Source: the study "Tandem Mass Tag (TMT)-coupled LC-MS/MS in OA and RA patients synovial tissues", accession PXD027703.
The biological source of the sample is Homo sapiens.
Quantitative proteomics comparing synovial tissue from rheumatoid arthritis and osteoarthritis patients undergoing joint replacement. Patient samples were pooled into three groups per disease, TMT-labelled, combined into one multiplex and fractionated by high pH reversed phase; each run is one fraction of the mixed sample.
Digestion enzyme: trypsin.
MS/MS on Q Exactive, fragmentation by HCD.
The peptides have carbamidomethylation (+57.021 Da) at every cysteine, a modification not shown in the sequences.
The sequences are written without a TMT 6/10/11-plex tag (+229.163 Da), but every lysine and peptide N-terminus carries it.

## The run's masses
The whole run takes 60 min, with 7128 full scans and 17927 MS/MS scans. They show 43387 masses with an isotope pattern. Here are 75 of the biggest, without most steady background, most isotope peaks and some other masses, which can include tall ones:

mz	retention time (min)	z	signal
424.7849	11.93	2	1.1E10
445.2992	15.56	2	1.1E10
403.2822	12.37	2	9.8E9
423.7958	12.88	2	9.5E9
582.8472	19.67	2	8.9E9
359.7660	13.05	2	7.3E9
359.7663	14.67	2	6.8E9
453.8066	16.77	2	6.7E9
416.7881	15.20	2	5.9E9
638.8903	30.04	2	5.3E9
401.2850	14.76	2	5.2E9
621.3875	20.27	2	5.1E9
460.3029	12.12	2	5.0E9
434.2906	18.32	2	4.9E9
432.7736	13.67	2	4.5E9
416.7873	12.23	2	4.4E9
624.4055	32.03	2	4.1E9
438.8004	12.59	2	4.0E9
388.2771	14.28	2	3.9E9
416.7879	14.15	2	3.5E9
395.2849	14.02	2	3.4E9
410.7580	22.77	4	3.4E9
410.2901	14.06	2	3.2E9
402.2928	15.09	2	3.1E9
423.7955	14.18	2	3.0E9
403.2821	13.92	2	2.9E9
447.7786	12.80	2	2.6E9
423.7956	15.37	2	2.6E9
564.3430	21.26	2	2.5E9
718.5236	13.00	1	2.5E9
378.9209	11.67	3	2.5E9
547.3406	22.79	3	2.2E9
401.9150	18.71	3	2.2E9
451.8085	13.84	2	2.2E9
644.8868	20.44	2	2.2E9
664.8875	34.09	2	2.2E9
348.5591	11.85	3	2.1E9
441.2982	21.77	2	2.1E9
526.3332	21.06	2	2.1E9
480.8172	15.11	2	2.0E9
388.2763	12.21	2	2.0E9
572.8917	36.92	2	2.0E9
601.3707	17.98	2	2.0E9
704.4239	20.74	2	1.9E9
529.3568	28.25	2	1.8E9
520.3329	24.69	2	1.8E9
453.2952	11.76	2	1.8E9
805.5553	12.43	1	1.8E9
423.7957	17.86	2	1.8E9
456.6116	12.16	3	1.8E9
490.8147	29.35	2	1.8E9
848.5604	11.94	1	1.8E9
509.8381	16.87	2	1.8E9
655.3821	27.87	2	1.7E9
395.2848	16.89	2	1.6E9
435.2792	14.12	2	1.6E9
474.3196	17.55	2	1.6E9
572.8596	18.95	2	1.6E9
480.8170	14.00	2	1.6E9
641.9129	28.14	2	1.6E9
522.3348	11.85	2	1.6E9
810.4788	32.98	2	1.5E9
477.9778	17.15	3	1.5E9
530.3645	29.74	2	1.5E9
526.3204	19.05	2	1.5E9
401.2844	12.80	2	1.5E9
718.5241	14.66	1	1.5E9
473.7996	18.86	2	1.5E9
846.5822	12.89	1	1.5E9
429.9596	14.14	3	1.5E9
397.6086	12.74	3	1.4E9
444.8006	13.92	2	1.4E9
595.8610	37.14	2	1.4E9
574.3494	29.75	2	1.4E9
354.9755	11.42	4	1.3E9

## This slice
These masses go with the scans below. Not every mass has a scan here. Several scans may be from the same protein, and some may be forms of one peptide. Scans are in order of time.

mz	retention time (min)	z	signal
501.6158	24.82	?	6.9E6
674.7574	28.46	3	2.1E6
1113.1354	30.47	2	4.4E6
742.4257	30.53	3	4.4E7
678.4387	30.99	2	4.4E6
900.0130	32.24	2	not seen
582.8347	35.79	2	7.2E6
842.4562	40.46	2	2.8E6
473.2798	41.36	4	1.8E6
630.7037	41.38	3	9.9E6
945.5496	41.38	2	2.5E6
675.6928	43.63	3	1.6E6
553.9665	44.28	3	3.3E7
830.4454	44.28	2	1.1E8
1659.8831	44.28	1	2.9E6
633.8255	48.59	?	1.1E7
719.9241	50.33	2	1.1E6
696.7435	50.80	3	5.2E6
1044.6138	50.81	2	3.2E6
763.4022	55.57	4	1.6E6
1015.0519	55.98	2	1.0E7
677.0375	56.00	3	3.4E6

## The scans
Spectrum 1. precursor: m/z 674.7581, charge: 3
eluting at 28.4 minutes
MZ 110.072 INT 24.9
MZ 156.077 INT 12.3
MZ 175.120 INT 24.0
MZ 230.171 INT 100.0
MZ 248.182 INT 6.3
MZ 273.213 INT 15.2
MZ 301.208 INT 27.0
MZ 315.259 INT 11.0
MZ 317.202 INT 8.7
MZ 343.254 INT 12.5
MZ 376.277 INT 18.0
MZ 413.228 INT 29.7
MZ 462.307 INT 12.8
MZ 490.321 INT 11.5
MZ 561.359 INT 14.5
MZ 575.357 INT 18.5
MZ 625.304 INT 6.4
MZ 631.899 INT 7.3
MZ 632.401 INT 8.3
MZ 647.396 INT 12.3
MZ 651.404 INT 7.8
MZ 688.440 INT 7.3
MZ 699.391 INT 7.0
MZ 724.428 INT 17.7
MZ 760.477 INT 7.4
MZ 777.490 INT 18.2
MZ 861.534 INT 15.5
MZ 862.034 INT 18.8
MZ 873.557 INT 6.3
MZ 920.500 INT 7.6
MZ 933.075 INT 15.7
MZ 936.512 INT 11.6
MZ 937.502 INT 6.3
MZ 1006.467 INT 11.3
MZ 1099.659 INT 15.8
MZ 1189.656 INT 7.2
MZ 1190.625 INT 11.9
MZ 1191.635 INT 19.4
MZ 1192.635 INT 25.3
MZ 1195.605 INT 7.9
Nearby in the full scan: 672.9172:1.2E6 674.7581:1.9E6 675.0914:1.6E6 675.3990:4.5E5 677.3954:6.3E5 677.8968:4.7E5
Candidates:
1. APAPKPELIAAEK - 99%
Labelled peaks:
m/z 376.277: y1
m/z 647.396: y4
m/z 760.477: y5
m/z 873.557: y6
m/z 1099.659: y8
m/z 777.490: y10++
m/z 861.534: y12++
m/z 301.208: b1
m/z 462.307: b5++
m/z 575.357: b7++
m/z 631.899: b8++
m/z 688.440: b9++
m/z 273.213: a1
m/z 230.171: tag ion
m/z 632.401: b8++ M+1
m/z 862.034: y12++ M+1
Another precursor seems to contribute: LFAYPDTHR/2 at m/z 674.87, with y1 175.120, y3 413.228, b2 490.321, b3 561.359, y5 625.304, b4 724.428, b6 936.512

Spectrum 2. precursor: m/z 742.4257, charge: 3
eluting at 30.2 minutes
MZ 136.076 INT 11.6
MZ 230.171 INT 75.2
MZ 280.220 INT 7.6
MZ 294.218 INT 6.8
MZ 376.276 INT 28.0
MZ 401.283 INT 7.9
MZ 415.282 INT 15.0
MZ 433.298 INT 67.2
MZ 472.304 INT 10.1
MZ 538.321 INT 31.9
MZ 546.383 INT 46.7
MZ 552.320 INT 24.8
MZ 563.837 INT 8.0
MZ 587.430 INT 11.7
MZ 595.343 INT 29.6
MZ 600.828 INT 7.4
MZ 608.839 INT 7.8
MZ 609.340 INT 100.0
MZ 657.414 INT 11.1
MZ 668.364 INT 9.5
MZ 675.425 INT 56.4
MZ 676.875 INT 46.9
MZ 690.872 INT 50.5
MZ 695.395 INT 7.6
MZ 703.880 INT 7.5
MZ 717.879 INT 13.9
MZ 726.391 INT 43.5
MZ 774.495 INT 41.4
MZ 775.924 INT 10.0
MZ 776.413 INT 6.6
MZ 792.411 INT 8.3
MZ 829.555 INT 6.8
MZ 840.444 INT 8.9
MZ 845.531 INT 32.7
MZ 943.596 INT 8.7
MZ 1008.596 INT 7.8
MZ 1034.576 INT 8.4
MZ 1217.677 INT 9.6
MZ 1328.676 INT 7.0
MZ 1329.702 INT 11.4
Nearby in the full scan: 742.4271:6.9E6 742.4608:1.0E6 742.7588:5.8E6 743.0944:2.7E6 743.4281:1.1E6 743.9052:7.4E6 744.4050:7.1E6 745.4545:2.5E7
Candidates:
1. KLENCNYAVELGK - 80%
2. KIENCNYAVELGK - 15%
Labelled peaks (top candidate):
m/z 376.276: y1
m/z 433.298: y2
m/z 546.383: y3
m/z 675.425: y4
m/z 774.495: y5
m/z 845.531: y6
m/z 1008.596: y7
m/z 587.430: b1
m/z 294.218: b1++
m/z 829.555: b3
m/z 415.282: b3++
m/z 943.596: b4
m/z 472.304: b4++
m/z 552.320: b5++
m/z 1217.677: b6
m/z 609.340: b6++
m/z 690.872: b7++
m/z 726.391: b8++
m/z 775.924: b9++
m/z 840.444: b10++
m/z 657.414: y4-H2O
m/z 600.828: b6-NH3++
m/z 717.879: b8-NH3++
m/z 136.076: immonium Y
m/z 230.171: tag ion

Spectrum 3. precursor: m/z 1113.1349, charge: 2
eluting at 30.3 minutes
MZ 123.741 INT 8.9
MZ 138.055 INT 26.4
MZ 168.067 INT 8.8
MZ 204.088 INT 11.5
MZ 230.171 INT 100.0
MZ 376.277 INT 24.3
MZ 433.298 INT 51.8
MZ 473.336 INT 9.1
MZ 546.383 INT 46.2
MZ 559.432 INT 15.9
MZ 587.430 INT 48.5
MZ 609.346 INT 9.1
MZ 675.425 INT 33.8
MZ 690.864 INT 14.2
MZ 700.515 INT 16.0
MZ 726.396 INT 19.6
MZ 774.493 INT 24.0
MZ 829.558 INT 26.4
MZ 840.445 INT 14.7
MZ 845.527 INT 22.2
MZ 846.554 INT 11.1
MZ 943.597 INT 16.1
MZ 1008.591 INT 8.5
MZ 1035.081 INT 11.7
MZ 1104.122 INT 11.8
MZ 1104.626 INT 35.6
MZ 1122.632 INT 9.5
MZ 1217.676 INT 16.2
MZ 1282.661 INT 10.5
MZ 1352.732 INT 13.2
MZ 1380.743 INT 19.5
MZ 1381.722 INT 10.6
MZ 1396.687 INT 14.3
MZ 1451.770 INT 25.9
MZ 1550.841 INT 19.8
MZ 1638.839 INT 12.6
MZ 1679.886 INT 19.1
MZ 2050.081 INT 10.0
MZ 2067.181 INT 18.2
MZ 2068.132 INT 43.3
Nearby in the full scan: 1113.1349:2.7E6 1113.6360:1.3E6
Candidates:
1. KLENCNYAVELGK - 80%
2. KIENCNYAVELGK - 15%
Labelled peaks (top candidate):
m/z 376.277: y1
m/z 433.298: y2
m/z 546.383: y3
m/z 675.425: y4
m/z 774.493: y5
m/z 845.527: y6
m/z 1008.591: y7
m/z 1122.632: y8
m/z 1282.661: y9
m/z 1638.839: y12
m/z 587.430: b1
m/z 700.515: b2
m/z 829.558: b3
m/z 943.597: b4
m/z 1217.676: b6
m/z 609.346: b6++
m/z 1380.743: b7
m/z 690.864: b7++
m/z 1451.770: b8
m/z 726.396: b8++
m/z 1550.841: b9
m/z 1679.886: b10
m/z 840.445: b10++
m/z 559.432: a1
m/z 1104.122: p-H2O++
m/z 1104.626: p-NH3++
m/z 230.171: tag ion

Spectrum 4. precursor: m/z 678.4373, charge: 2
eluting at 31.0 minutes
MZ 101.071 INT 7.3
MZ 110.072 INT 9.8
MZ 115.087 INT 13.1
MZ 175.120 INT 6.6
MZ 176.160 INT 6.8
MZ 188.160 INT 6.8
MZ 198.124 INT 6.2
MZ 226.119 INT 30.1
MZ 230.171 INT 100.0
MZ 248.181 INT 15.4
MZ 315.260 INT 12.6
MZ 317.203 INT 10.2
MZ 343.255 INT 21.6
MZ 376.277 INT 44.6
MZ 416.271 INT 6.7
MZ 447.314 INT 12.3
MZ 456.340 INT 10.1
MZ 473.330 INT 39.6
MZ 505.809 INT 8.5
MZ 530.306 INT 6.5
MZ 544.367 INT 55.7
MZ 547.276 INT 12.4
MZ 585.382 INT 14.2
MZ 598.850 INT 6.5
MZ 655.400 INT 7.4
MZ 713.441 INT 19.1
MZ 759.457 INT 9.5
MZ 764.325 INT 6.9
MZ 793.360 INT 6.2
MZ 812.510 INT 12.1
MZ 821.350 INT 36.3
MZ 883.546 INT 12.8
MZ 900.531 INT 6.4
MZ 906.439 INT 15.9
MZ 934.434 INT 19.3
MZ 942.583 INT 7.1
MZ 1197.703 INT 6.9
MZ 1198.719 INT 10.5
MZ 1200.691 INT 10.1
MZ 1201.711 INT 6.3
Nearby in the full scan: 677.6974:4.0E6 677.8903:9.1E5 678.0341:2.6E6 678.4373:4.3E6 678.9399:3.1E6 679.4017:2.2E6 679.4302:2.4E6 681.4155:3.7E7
Candidates:
1. LLEQVAPK - 99%
Labelled peaks:
m/z 376.277: y1
m/z 473.330: y2
m/z 544.367: y3
m/z 900.531: y6
m/z 343.255: b1
m/z 456.340: b2
m/z 585.382: b3
m/z 713.441: b4
m/z 812.510: b5
m/z 883.546: b6
m/z 315.260: a1
m/z 101.071: immonium Q
m/z 230.171: tag ion

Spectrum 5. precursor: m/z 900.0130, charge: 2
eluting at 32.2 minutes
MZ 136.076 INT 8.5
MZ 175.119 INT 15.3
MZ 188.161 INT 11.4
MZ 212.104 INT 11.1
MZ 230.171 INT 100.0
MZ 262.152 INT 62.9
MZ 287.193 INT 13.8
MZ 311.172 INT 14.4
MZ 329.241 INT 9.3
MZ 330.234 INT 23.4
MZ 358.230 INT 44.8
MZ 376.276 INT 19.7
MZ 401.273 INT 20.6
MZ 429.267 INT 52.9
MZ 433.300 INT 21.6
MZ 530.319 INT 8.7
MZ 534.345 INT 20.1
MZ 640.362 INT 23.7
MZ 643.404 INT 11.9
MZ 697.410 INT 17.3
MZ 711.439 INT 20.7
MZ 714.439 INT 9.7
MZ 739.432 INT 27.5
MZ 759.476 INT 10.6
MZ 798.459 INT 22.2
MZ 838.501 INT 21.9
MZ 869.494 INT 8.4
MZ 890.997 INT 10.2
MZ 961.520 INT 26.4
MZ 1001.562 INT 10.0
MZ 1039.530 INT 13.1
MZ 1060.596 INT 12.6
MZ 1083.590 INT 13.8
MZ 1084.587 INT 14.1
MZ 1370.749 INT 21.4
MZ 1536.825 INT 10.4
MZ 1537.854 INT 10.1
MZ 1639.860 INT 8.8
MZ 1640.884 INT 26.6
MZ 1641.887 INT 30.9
Candidates:
1. GAAPNVVYTYTGK - 99%
Labelled peaks:
m/z 376.276: y1
m/z 433.300: y2
m/z 534.345: y3
m/z 697.410: y4
m/z 798.459: y5
m/z 961.520: y6
m/z 1060.596: y7
m/z 1370.749: y10
m/z 287.193: b1
m/z 358.230: b2
m/z 429.267: b3
m/z 640.362: b5
m/z 739.432: b6
m/z 838.501: b7
m/z 1001.562: b8
m/z 330.234: a2
m/z 401.273: a3
m/z 711.439: a6
m/z 212.104: int PN
m/z 311.172: int PNV
m/z 136.076: immonium Y
m/z 230.171: tag ion

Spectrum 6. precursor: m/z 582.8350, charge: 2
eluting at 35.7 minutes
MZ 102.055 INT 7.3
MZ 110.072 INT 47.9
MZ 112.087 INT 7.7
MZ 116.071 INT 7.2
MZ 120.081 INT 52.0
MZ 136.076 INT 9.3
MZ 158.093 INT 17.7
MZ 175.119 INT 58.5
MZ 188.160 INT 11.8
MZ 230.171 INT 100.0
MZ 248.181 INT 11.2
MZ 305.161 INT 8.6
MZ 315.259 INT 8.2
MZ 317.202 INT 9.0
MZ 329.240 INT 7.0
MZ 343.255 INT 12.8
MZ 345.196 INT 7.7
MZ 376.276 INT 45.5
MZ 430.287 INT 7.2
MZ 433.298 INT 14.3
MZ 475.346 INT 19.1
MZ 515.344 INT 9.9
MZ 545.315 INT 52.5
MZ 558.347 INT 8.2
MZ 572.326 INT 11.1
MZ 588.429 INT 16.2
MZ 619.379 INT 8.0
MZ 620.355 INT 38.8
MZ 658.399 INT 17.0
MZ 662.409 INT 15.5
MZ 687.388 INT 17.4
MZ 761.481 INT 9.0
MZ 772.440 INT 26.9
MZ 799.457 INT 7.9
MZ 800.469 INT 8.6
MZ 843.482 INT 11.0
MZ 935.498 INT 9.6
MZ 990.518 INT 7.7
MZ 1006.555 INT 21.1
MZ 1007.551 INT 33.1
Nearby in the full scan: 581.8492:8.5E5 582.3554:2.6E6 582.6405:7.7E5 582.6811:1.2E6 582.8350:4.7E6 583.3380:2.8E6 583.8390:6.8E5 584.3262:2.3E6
Candidates:
1. SLDINAFR - 99%
Labelled peaks:
m/z 175.119: y1
m/z 620.355: y5
m/z 317.202: b1
m/z 430.287: b2
m/z 545.315: b3
m/z 658.399: b4
m/z 772.440: b5
m/z 843.482: b6
m/z 158.093: y1-NH3
m/z 305.161: y2-NH3
m/z 112.087: immonium R-NH3
m/z 120.081: immonium F
m/z 230.171: tag ion

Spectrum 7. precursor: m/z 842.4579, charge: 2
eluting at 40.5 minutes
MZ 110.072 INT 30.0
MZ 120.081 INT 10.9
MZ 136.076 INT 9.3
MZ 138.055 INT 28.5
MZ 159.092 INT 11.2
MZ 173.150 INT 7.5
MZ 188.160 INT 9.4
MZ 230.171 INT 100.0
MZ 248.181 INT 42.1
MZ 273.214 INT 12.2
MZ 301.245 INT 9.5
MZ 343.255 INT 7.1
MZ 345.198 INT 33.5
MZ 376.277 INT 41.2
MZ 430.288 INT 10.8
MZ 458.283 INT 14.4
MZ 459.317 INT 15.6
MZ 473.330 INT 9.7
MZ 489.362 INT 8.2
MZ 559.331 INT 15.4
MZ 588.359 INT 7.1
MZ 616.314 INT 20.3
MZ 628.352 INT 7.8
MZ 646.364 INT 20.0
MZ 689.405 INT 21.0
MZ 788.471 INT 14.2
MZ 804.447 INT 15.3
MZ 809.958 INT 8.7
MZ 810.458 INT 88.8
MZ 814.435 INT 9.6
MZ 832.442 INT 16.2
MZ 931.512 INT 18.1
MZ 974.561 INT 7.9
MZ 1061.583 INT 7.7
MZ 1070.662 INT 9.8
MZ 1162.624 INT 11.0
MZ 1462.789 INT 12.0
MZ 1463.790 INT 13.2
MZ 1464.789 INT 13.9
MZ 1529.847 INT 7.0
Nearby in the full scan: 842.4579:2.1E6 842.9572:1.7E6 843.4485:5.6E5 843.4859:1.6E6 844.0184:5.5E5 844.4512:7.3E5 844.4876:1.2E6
Candidates:
1. DLTSWVTEM[+15.9949]K - 99%
Labelled peaks:
m/z 376.277: y1
m/z 345.198: b1
m/z 458.283: b2
m/z 559.331: b3
m/z 646.364: b4
m/z 832.442: b5
m/z 931.512: b6
m/z 459.317: y2-CH4SO
m/z 588.359: y3-CH4SO
m/z 689.405: y4-CH4SO
m/z 788.471: y5-CH4SO
m/z 1061.583: y7-CH4SO
m/z 628.352: b4-H2O
m/z 814.435: b5-H2O
m/z 430.288: a2
m/z 804.447: a5
m/z 810.458: p-CH4SO++
m/z 159.092: immonium W
m/z 230.171: tag ion

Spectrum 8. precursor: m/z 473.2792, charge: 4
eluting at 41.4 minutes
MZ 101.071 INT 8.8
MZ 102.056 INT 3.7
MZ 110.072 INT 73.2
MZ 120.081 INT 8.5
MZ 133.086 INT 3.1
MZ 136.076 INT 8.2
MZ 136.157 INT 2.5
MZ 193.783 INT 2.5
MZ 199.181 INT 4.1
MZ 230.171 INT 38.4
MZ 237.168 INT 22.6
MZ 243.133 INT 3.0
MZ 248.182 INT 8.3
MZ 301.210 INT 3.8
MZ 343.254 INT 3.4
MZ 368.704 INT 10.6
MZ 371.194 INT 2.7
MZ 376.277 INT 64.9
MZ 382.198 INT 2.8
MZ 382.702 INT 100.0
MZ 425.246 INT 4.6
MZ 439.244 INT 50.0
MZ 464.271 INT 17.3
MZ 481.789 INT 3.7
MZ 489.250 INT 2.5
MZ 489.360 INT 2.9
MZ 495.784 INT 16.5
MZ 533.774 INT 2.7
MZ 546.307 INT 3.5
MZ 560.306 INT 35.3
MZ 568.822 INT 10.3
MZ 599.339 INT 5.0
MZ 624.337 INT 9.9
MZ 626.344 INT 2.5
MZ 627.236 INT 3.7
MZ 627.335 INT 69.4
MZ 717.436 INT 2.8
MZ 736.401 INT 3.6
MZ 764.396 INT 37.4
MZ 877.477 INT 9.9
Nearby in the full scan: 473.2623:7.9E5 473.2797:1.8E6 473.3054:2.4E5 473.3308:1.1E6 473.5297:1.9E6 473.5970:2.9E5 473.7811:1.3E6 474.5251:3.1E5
Candidates:
1. AYYHLLEQVAPK - 99%
Labelled peaks:
m/z 376.277: y1
m/z 237.168: y2++
m/z 301.210: b1
m/z 464.271: b2
m/z 627.335: b3
m/z 764.396: b4
m/z 382.702: b4++
m/z 877.477: b5
m/z 439.244: b5++
m/z 495.784: b6++
m/z 560.306: b7++
m/z 624.337: b8++
m/z 599.339: a3
m/z 736.401: a4
m/z 243.133: int LE
m/z 371.194: int LEQ
m/z 101.071: immonium Q
m/z 102.056: immonium E
m/z 110.072: immonium H
m/z 136.076: immonium Y
m/z 230.171: tag ion

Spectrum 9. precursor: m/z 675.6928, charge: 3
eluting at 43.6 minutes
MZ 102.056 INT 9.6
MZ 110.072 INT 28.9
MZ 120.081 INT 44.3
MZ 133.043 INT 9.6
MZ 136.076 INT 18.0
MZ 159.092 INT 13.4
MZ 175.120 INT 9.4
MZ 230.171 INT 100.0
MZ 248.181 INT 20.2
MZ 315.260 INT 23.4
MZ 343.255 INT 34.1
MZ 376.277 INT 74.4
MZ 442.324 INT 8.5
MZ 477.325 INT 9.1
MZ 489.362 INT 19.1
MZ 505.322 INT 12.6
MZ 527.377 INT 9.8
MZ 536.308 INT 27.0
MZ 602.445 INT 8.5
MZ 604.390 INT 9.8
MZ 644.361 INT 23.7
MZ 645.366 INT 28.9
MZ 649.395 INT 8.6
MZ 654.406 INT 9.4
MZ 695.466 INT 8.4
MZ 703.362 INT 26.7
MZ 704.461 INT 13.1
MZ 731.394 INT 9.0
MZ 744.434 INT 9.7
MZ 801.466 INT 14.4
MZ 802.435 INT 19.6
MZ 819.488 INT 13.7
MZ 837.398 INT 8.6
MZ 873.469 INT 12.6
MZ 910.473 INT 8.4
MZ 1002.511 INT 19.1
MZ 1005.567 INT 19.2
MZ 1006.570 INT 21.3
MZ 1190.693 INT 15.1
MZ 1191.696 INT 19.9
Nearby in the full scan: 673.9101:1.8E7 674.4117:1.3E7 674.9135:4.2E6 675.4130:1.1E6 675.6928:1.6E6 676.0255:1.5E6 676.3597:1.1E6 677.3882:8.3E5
Candidates:
1. ASWEVAEICTLCK - 99%
Labelled peaks:
m/z 376.277: y1
m/z 536.308: y2
m/z 649.395: y3
m/z 910.473: y5
m/z 703.362: b4
m/z 802.435: b5
m/z 873.469: b6
m/z 1002.511: b7
m/z 102.056: immonium E
m/z 133.043: immonium C(cam)
m/z 159.092: immonium W
m/z 230.171: tag ion

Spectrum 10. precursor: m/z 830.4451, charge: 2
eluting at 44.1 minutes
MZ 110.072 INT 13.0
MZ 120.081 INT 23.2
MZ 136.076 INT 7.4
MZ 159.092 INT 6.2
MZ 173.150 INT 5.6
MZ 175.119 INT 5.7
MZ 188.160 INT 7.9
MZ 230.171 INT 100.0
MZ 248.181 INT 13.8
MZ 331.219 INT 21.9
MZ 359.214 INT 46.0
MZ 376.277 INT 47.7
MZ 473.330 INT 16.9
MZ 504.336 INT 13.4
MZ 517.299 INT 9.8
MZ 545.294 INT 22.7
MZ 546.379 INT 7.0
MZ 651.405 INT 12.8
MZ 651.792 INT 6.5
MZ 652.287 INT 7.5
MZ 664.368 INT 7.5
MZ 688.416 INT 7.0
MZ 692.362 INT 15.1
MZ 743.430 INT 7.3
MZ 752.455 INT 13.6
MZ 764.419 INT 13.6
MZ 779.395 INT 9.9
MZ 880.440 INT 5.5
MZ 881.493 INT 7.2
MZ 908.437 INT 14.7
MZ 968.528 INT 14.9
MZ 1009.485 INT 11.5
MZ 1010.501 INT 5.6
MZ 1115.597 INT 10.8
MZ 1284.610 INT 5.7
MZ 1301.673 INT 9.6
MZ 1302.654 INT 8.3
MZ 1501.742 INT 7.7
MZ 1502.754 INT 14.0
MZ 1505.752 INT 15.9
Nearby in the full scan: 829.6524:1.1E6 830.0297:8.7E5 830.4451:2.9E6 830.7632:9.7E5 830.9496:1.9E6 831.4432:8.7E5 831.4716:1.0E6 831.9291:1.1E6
Candidates:
1. EWFSETFQK - 99%
Labelled peaks:
m/z 376.277: y1
m/z 504.336: y2
m/z 651.405: y3
m/z 752.455: y4
m/z 881.493: y5
m/z 968.528: y6
m/z 1115.597: y7
m/z 1301.673: y8
m/z 359.214: b1
m/z 545.294: b2
m/z 692.362: b3
m/z 779.395: b4
m/z 908.437: b5
m/z 1009.485: b6
m/z 1284.610: b8
m/z 331.219: a1
m/z 517.299: a2
m/z 664.368: a3
m/z 880.440: a5
m/z 120.081: immonium F
m/z 159.092: immonium W
m/z 230.171: tag ion

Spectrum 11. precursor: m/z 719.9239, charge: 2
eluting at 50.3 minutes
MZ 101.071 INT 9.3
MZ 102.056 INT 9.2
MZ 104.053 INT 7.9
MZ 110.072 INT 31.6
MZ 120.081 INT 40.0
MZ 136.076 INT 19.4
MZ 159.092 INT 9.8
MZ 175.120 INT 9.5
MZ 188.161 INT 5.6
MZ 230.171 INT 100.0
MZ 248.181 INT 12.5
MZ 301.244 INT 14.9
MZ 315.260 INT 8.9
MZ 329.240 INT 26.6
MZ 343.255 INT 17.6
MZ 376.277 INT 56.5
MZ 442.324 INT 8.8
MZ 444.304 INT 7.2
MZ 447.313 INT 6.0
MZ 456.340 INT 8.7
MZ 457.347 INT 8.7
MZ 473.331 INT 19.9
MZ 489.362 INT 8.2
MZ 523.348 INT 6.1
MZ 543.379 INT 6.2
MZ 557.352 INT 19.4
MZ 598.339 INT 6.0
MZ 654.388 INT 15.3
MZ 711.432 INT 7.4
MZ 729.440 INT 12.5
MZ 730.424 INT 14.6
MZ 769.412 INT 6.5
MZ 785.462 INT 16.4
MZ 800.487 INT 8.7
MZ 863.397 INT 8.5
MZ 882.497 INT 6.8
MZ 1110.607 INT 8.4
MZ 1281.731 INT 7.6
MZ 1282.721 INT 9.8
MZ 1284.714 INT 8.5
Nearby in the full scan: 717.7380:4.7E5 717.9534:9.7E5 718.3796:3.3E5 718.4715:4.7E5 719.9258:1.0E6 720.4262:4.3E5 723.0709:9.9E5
Candidates:
1. VIDLDMFK - 99%
Labelled peaks:
m/z 376.277: y1
m/z 523.348: y2
m/z 654.388: y3
m/z 769.412: y4
m/z 882.497: y5
m/z 1110.607: y7
m/z 329.240: b1
m/z 442.324: b2
m/z 557.352: b3
m/z 785.462: b5
m/z 301.244: a1
m/z 104.053: immonium M
m/z 120.081: immonium F
m/z 230.171: tag ion

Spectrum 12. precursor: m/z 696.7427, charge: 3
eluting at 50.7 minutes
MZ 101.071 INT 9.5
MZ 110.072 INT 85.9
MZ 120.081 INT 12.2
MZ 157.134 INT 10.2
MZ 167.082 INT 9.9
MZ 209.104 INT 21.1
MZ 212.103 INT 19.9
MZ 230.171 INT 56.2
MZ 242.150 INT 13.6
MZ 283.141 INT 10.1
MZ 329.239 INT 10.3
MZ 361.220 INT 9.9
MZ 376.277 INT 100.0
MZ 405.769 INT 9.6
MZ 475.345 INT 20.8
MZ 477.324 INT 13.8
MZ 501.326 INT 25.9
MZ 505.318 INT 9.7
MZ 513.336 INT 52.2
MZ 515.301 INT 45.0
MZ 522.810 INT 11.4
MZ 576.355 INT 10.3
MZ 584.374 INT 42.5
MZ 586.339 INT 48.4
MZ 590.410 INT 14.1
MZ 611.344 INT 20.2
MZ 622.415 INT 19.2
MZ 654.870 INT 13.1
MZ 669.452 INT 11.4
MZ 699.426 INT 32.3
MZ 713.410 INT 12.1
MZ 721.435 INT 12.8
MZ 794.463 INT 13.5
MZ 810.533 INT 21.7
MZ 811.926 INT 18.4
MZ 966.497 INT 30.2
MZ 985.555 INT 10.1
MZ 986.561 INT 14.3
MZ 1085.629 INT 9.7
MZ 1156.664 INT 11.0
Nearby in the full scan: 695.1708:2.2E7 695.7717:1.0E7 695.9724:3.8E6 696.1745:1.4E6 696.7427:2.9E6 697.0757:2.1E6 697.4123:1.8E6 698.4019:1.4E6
Candidates:
1. LGTPVLQALGDGDFVK - 90%
Labelled peaks:
m/z 376.277: y1
m/z 475.345: y2
m/z 622.415: y3
m/z 794.463: y5
m/z 501.326: b3
m/z 810.533: b6
m/z 242.150: int ALG
m/z 101.071: immonium Q
m/z 120.081: immonium F
m/z 230.171: tag ion

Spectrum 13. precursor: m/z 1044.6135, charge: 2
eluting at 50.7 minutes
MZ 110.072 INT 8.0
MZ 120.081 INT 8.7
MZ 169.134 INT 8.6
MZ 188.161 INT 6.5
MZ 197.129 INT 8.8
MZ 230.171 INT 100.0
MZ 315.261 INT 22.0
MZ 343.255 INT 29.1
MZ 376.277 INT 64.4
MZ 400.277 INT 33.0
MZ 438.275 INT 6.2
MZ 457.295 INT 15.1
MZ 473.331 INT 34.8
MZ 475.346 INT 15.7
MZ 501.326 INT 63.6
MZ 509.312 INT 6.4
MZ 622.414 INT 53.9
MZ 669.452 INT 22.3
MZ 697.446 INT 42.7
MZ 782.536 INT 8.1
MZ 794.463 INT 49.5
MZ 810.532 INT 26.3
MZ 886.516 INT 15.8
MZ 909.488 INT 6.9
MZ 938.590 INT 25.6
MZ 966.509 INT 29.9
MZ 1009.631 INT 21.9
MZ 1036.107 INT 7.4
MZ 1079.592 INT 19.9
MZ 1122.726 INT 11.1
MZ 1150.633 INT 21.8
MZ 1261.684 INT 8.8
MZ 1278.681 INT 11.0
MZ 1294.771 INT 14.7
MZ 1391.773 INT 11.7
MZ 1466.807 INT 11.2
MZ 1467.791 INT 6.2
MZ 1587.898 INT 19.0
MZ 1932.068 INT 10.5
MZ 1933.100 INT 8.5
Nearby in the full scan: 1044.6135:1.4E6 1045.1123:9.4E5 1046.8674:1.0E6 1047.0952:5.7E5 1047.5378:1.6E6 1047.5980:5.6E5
Same neutral mass as scan 12, at another charge and at about the same time. Recurring here: that scan's b3, b6, y1, y2, y3 and y5.
Candidates:
1. LGTPVLQALGDGDFVK - 99%
Labelled peaks:
m/z 376.277: y1
m/z 475.346: y2
m/z 622.414: y3
m/z 794.463: y5
m/z 909.488: y6
m/z 966.509: y7
m/z 1079.592: y8
m/z 1150.633: y9
m/z 1278.681: y10
m/z 1391.773: y11
m/z 1587.898: y13
m/z 343.255: b1
m/z 400.277: b2
m/z 501.326: b3
m/z 697.446: b5
m/z 810.532: b6
m/z 938.590: b7
m/z 1009.631: b8
m/z 1294.771: b11
m/z 1466.807: b13
m/z 315.261: a1
m/z 473.331: a3
m/z 669.452: a5
m/z 782.536: a6
m/z 1036.107: p-NH3++
m/z 169.134: int PV-CO
m/z 197.129: int PV
m/z 438.275: int PVLQ
m/z 509.312: int PVLQA
m/z 120.081: immonium F
m/z 230.171: tag ion

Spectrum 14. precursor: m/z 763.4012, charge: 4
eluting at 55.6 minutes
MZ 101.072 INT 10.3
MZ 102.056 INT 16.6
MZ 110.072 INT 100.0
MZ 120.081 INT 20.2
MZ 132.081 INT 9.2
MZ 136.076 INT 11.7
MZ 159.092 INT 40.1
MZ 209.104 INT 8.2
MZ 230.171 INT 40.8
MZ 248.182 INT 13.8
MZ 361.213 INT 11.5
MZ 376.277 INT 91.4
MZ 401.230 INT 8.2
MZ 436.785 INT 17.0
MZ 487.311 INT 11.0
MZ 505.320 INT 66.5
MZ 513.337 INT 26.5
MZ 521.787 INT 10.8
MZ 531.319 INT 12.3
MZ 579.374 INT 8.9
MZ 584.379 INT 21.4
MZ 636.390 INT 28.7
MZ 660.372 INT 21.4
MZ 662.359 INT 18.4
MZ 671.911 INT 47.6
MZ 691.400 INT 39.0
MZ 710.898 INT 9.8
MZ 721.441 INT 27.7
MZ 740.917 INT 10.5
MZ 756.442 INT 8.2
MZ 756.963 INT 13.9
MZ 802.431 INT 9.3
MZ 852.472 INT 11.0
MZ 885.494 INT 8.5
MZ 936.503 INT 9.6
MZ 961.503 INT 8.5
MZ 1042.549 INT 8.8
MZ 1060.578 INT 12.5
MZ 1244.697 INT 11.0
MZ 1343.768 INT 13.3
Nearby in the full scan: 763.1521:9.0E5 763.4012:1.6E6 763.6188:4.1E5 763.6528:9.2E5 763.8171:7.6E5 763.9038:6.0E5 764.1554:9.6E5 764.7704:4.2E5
Candidates: unassigned

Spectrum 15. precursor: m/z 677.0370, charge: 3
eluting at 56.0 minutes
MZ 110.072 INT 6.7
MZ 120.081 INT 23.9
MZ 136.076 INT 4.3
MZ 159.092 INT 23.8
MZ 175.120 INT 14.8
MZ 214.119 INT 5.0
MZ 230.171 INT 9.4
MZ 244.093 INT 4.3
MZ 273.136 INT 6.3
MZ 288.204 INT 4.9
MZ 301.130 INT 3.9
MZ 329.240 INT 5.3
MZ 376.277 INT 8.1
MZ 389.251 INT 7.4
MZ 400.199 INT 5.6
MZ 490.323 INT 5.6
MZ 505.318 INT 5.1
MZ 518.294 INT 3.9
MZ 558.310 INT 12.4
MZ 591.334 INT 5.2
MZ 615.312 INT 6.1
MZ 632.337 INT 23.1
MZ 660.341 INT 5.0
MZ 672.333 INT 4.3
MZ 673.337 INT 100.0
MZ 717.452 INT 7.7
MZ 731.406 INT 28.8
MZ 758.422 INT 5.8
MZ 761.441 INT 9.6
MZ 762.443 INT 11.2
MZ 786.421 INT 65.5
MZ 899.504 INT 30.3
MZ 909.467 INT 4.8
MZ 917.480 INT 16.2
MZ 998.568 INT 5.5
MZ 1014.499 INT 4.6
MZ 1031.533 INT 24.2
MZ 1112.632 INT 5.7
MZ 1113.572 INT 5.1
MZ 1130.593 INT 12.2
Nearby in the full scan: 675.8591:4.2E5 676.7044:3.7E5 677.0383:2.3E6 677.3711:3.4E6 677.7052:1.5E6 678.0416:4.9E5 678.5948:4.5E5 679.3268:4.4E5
Candidates:
1. VNDDIIVNWVNETLR - 99%
Labelled peaks:
m/z 175.120: y1
m/z 288.204: y2
m/z 389.251: y3
m/z 518.294: y4
m/z 632.337: y5
m/z 731.406: y6
m/z 917.480: y7
m/z 1031.533: y8
m/z 1130.593: y9
m/z 329.240: b1
m/z 558.310: b3
m/z 673.337: b4
m/z 786.421: b5
m/z 899.504: b6
m/z 998.568: b7
m/z 615.312: y5-NH3
m/z 1014.499: y8-NH3
m/z 1113.572: y9-NH3
m/z 758.422: a5
m/z 214.119: int VN
m/z 244.093: int NE
m/z 273.136: int NW-CO
m/z 301.130: int NW
m/z 400.199: int VNW
m/z 159.092: immonium W
m/z 230.171: tag ion

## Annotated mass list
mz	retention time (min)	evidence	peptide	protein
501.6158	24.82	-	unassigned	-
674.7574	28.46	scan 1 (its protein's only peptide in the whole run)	APAPKPELIAAEK	CD2AP (rests on one peptide)
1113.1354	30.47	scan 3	KLENCNYAVELGK (I or L uncertain)	LCP1 (or a close relative)
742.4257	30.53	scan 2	KLENCNYAVELGK (I or L uncertain)	LCP1 (or a close relative)
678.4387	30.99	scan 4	LLEQVAPK	LCP1
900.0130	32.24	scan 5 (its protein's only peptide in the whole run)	GAAPNVVYTYTGK	CPSF6 (rests on one peptide)
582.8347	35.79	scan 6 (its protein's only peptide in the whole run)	SLDINAFR	SMAP2 (rests on one peptide)
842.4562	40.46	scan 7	DLTSWVTEM[+15.9949]K	SPTAN1
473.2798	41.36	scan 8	AYYHLLEQVAPK	LCP1
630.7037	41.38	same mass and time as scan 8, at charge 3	AYYHLLEQVAPK	LCP1
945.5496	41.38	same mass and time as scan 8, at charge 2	AYYHLLEQVAPK	LCP1
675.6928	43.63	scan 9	ASWEVAEICTLCK	AKR7A2
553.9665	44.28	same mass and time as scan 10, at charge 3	EWFSETFQK	APOC1
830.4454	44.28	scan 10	EWFSETFQK	APOC1
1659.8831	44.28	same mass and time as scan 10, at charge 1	EWFSETFQK	APOC1
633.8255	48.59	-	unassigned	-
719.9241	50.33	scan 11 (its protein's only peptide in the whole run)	VIDLDMFK	PREPL (rests on one peptide)
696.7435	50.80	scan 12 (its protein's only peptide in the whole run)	LGTPVLQALGDGDFVK	PCK2 (rests on one peptide)
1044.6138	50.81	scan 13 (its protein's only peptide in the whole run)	LGTPVLQALGDGDFVK	PCK2 (rests on one peptide)
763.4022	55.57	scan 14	unassigned	-
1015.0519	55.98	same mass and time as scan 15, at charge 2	VNDDIIVNWVNETLR	LCP1
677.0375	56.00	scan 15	VNDDIIVNWVNETLR	LCP1

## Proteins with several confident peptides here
- Scans 2, 3, 4, 8 and 15: 4 peptides of Plastin-2 (LCP1, P13796). These scans cover residues 298-309, 456-468 and 516-530 of its 627 residues. 1 of the peptides could also come from a close relative.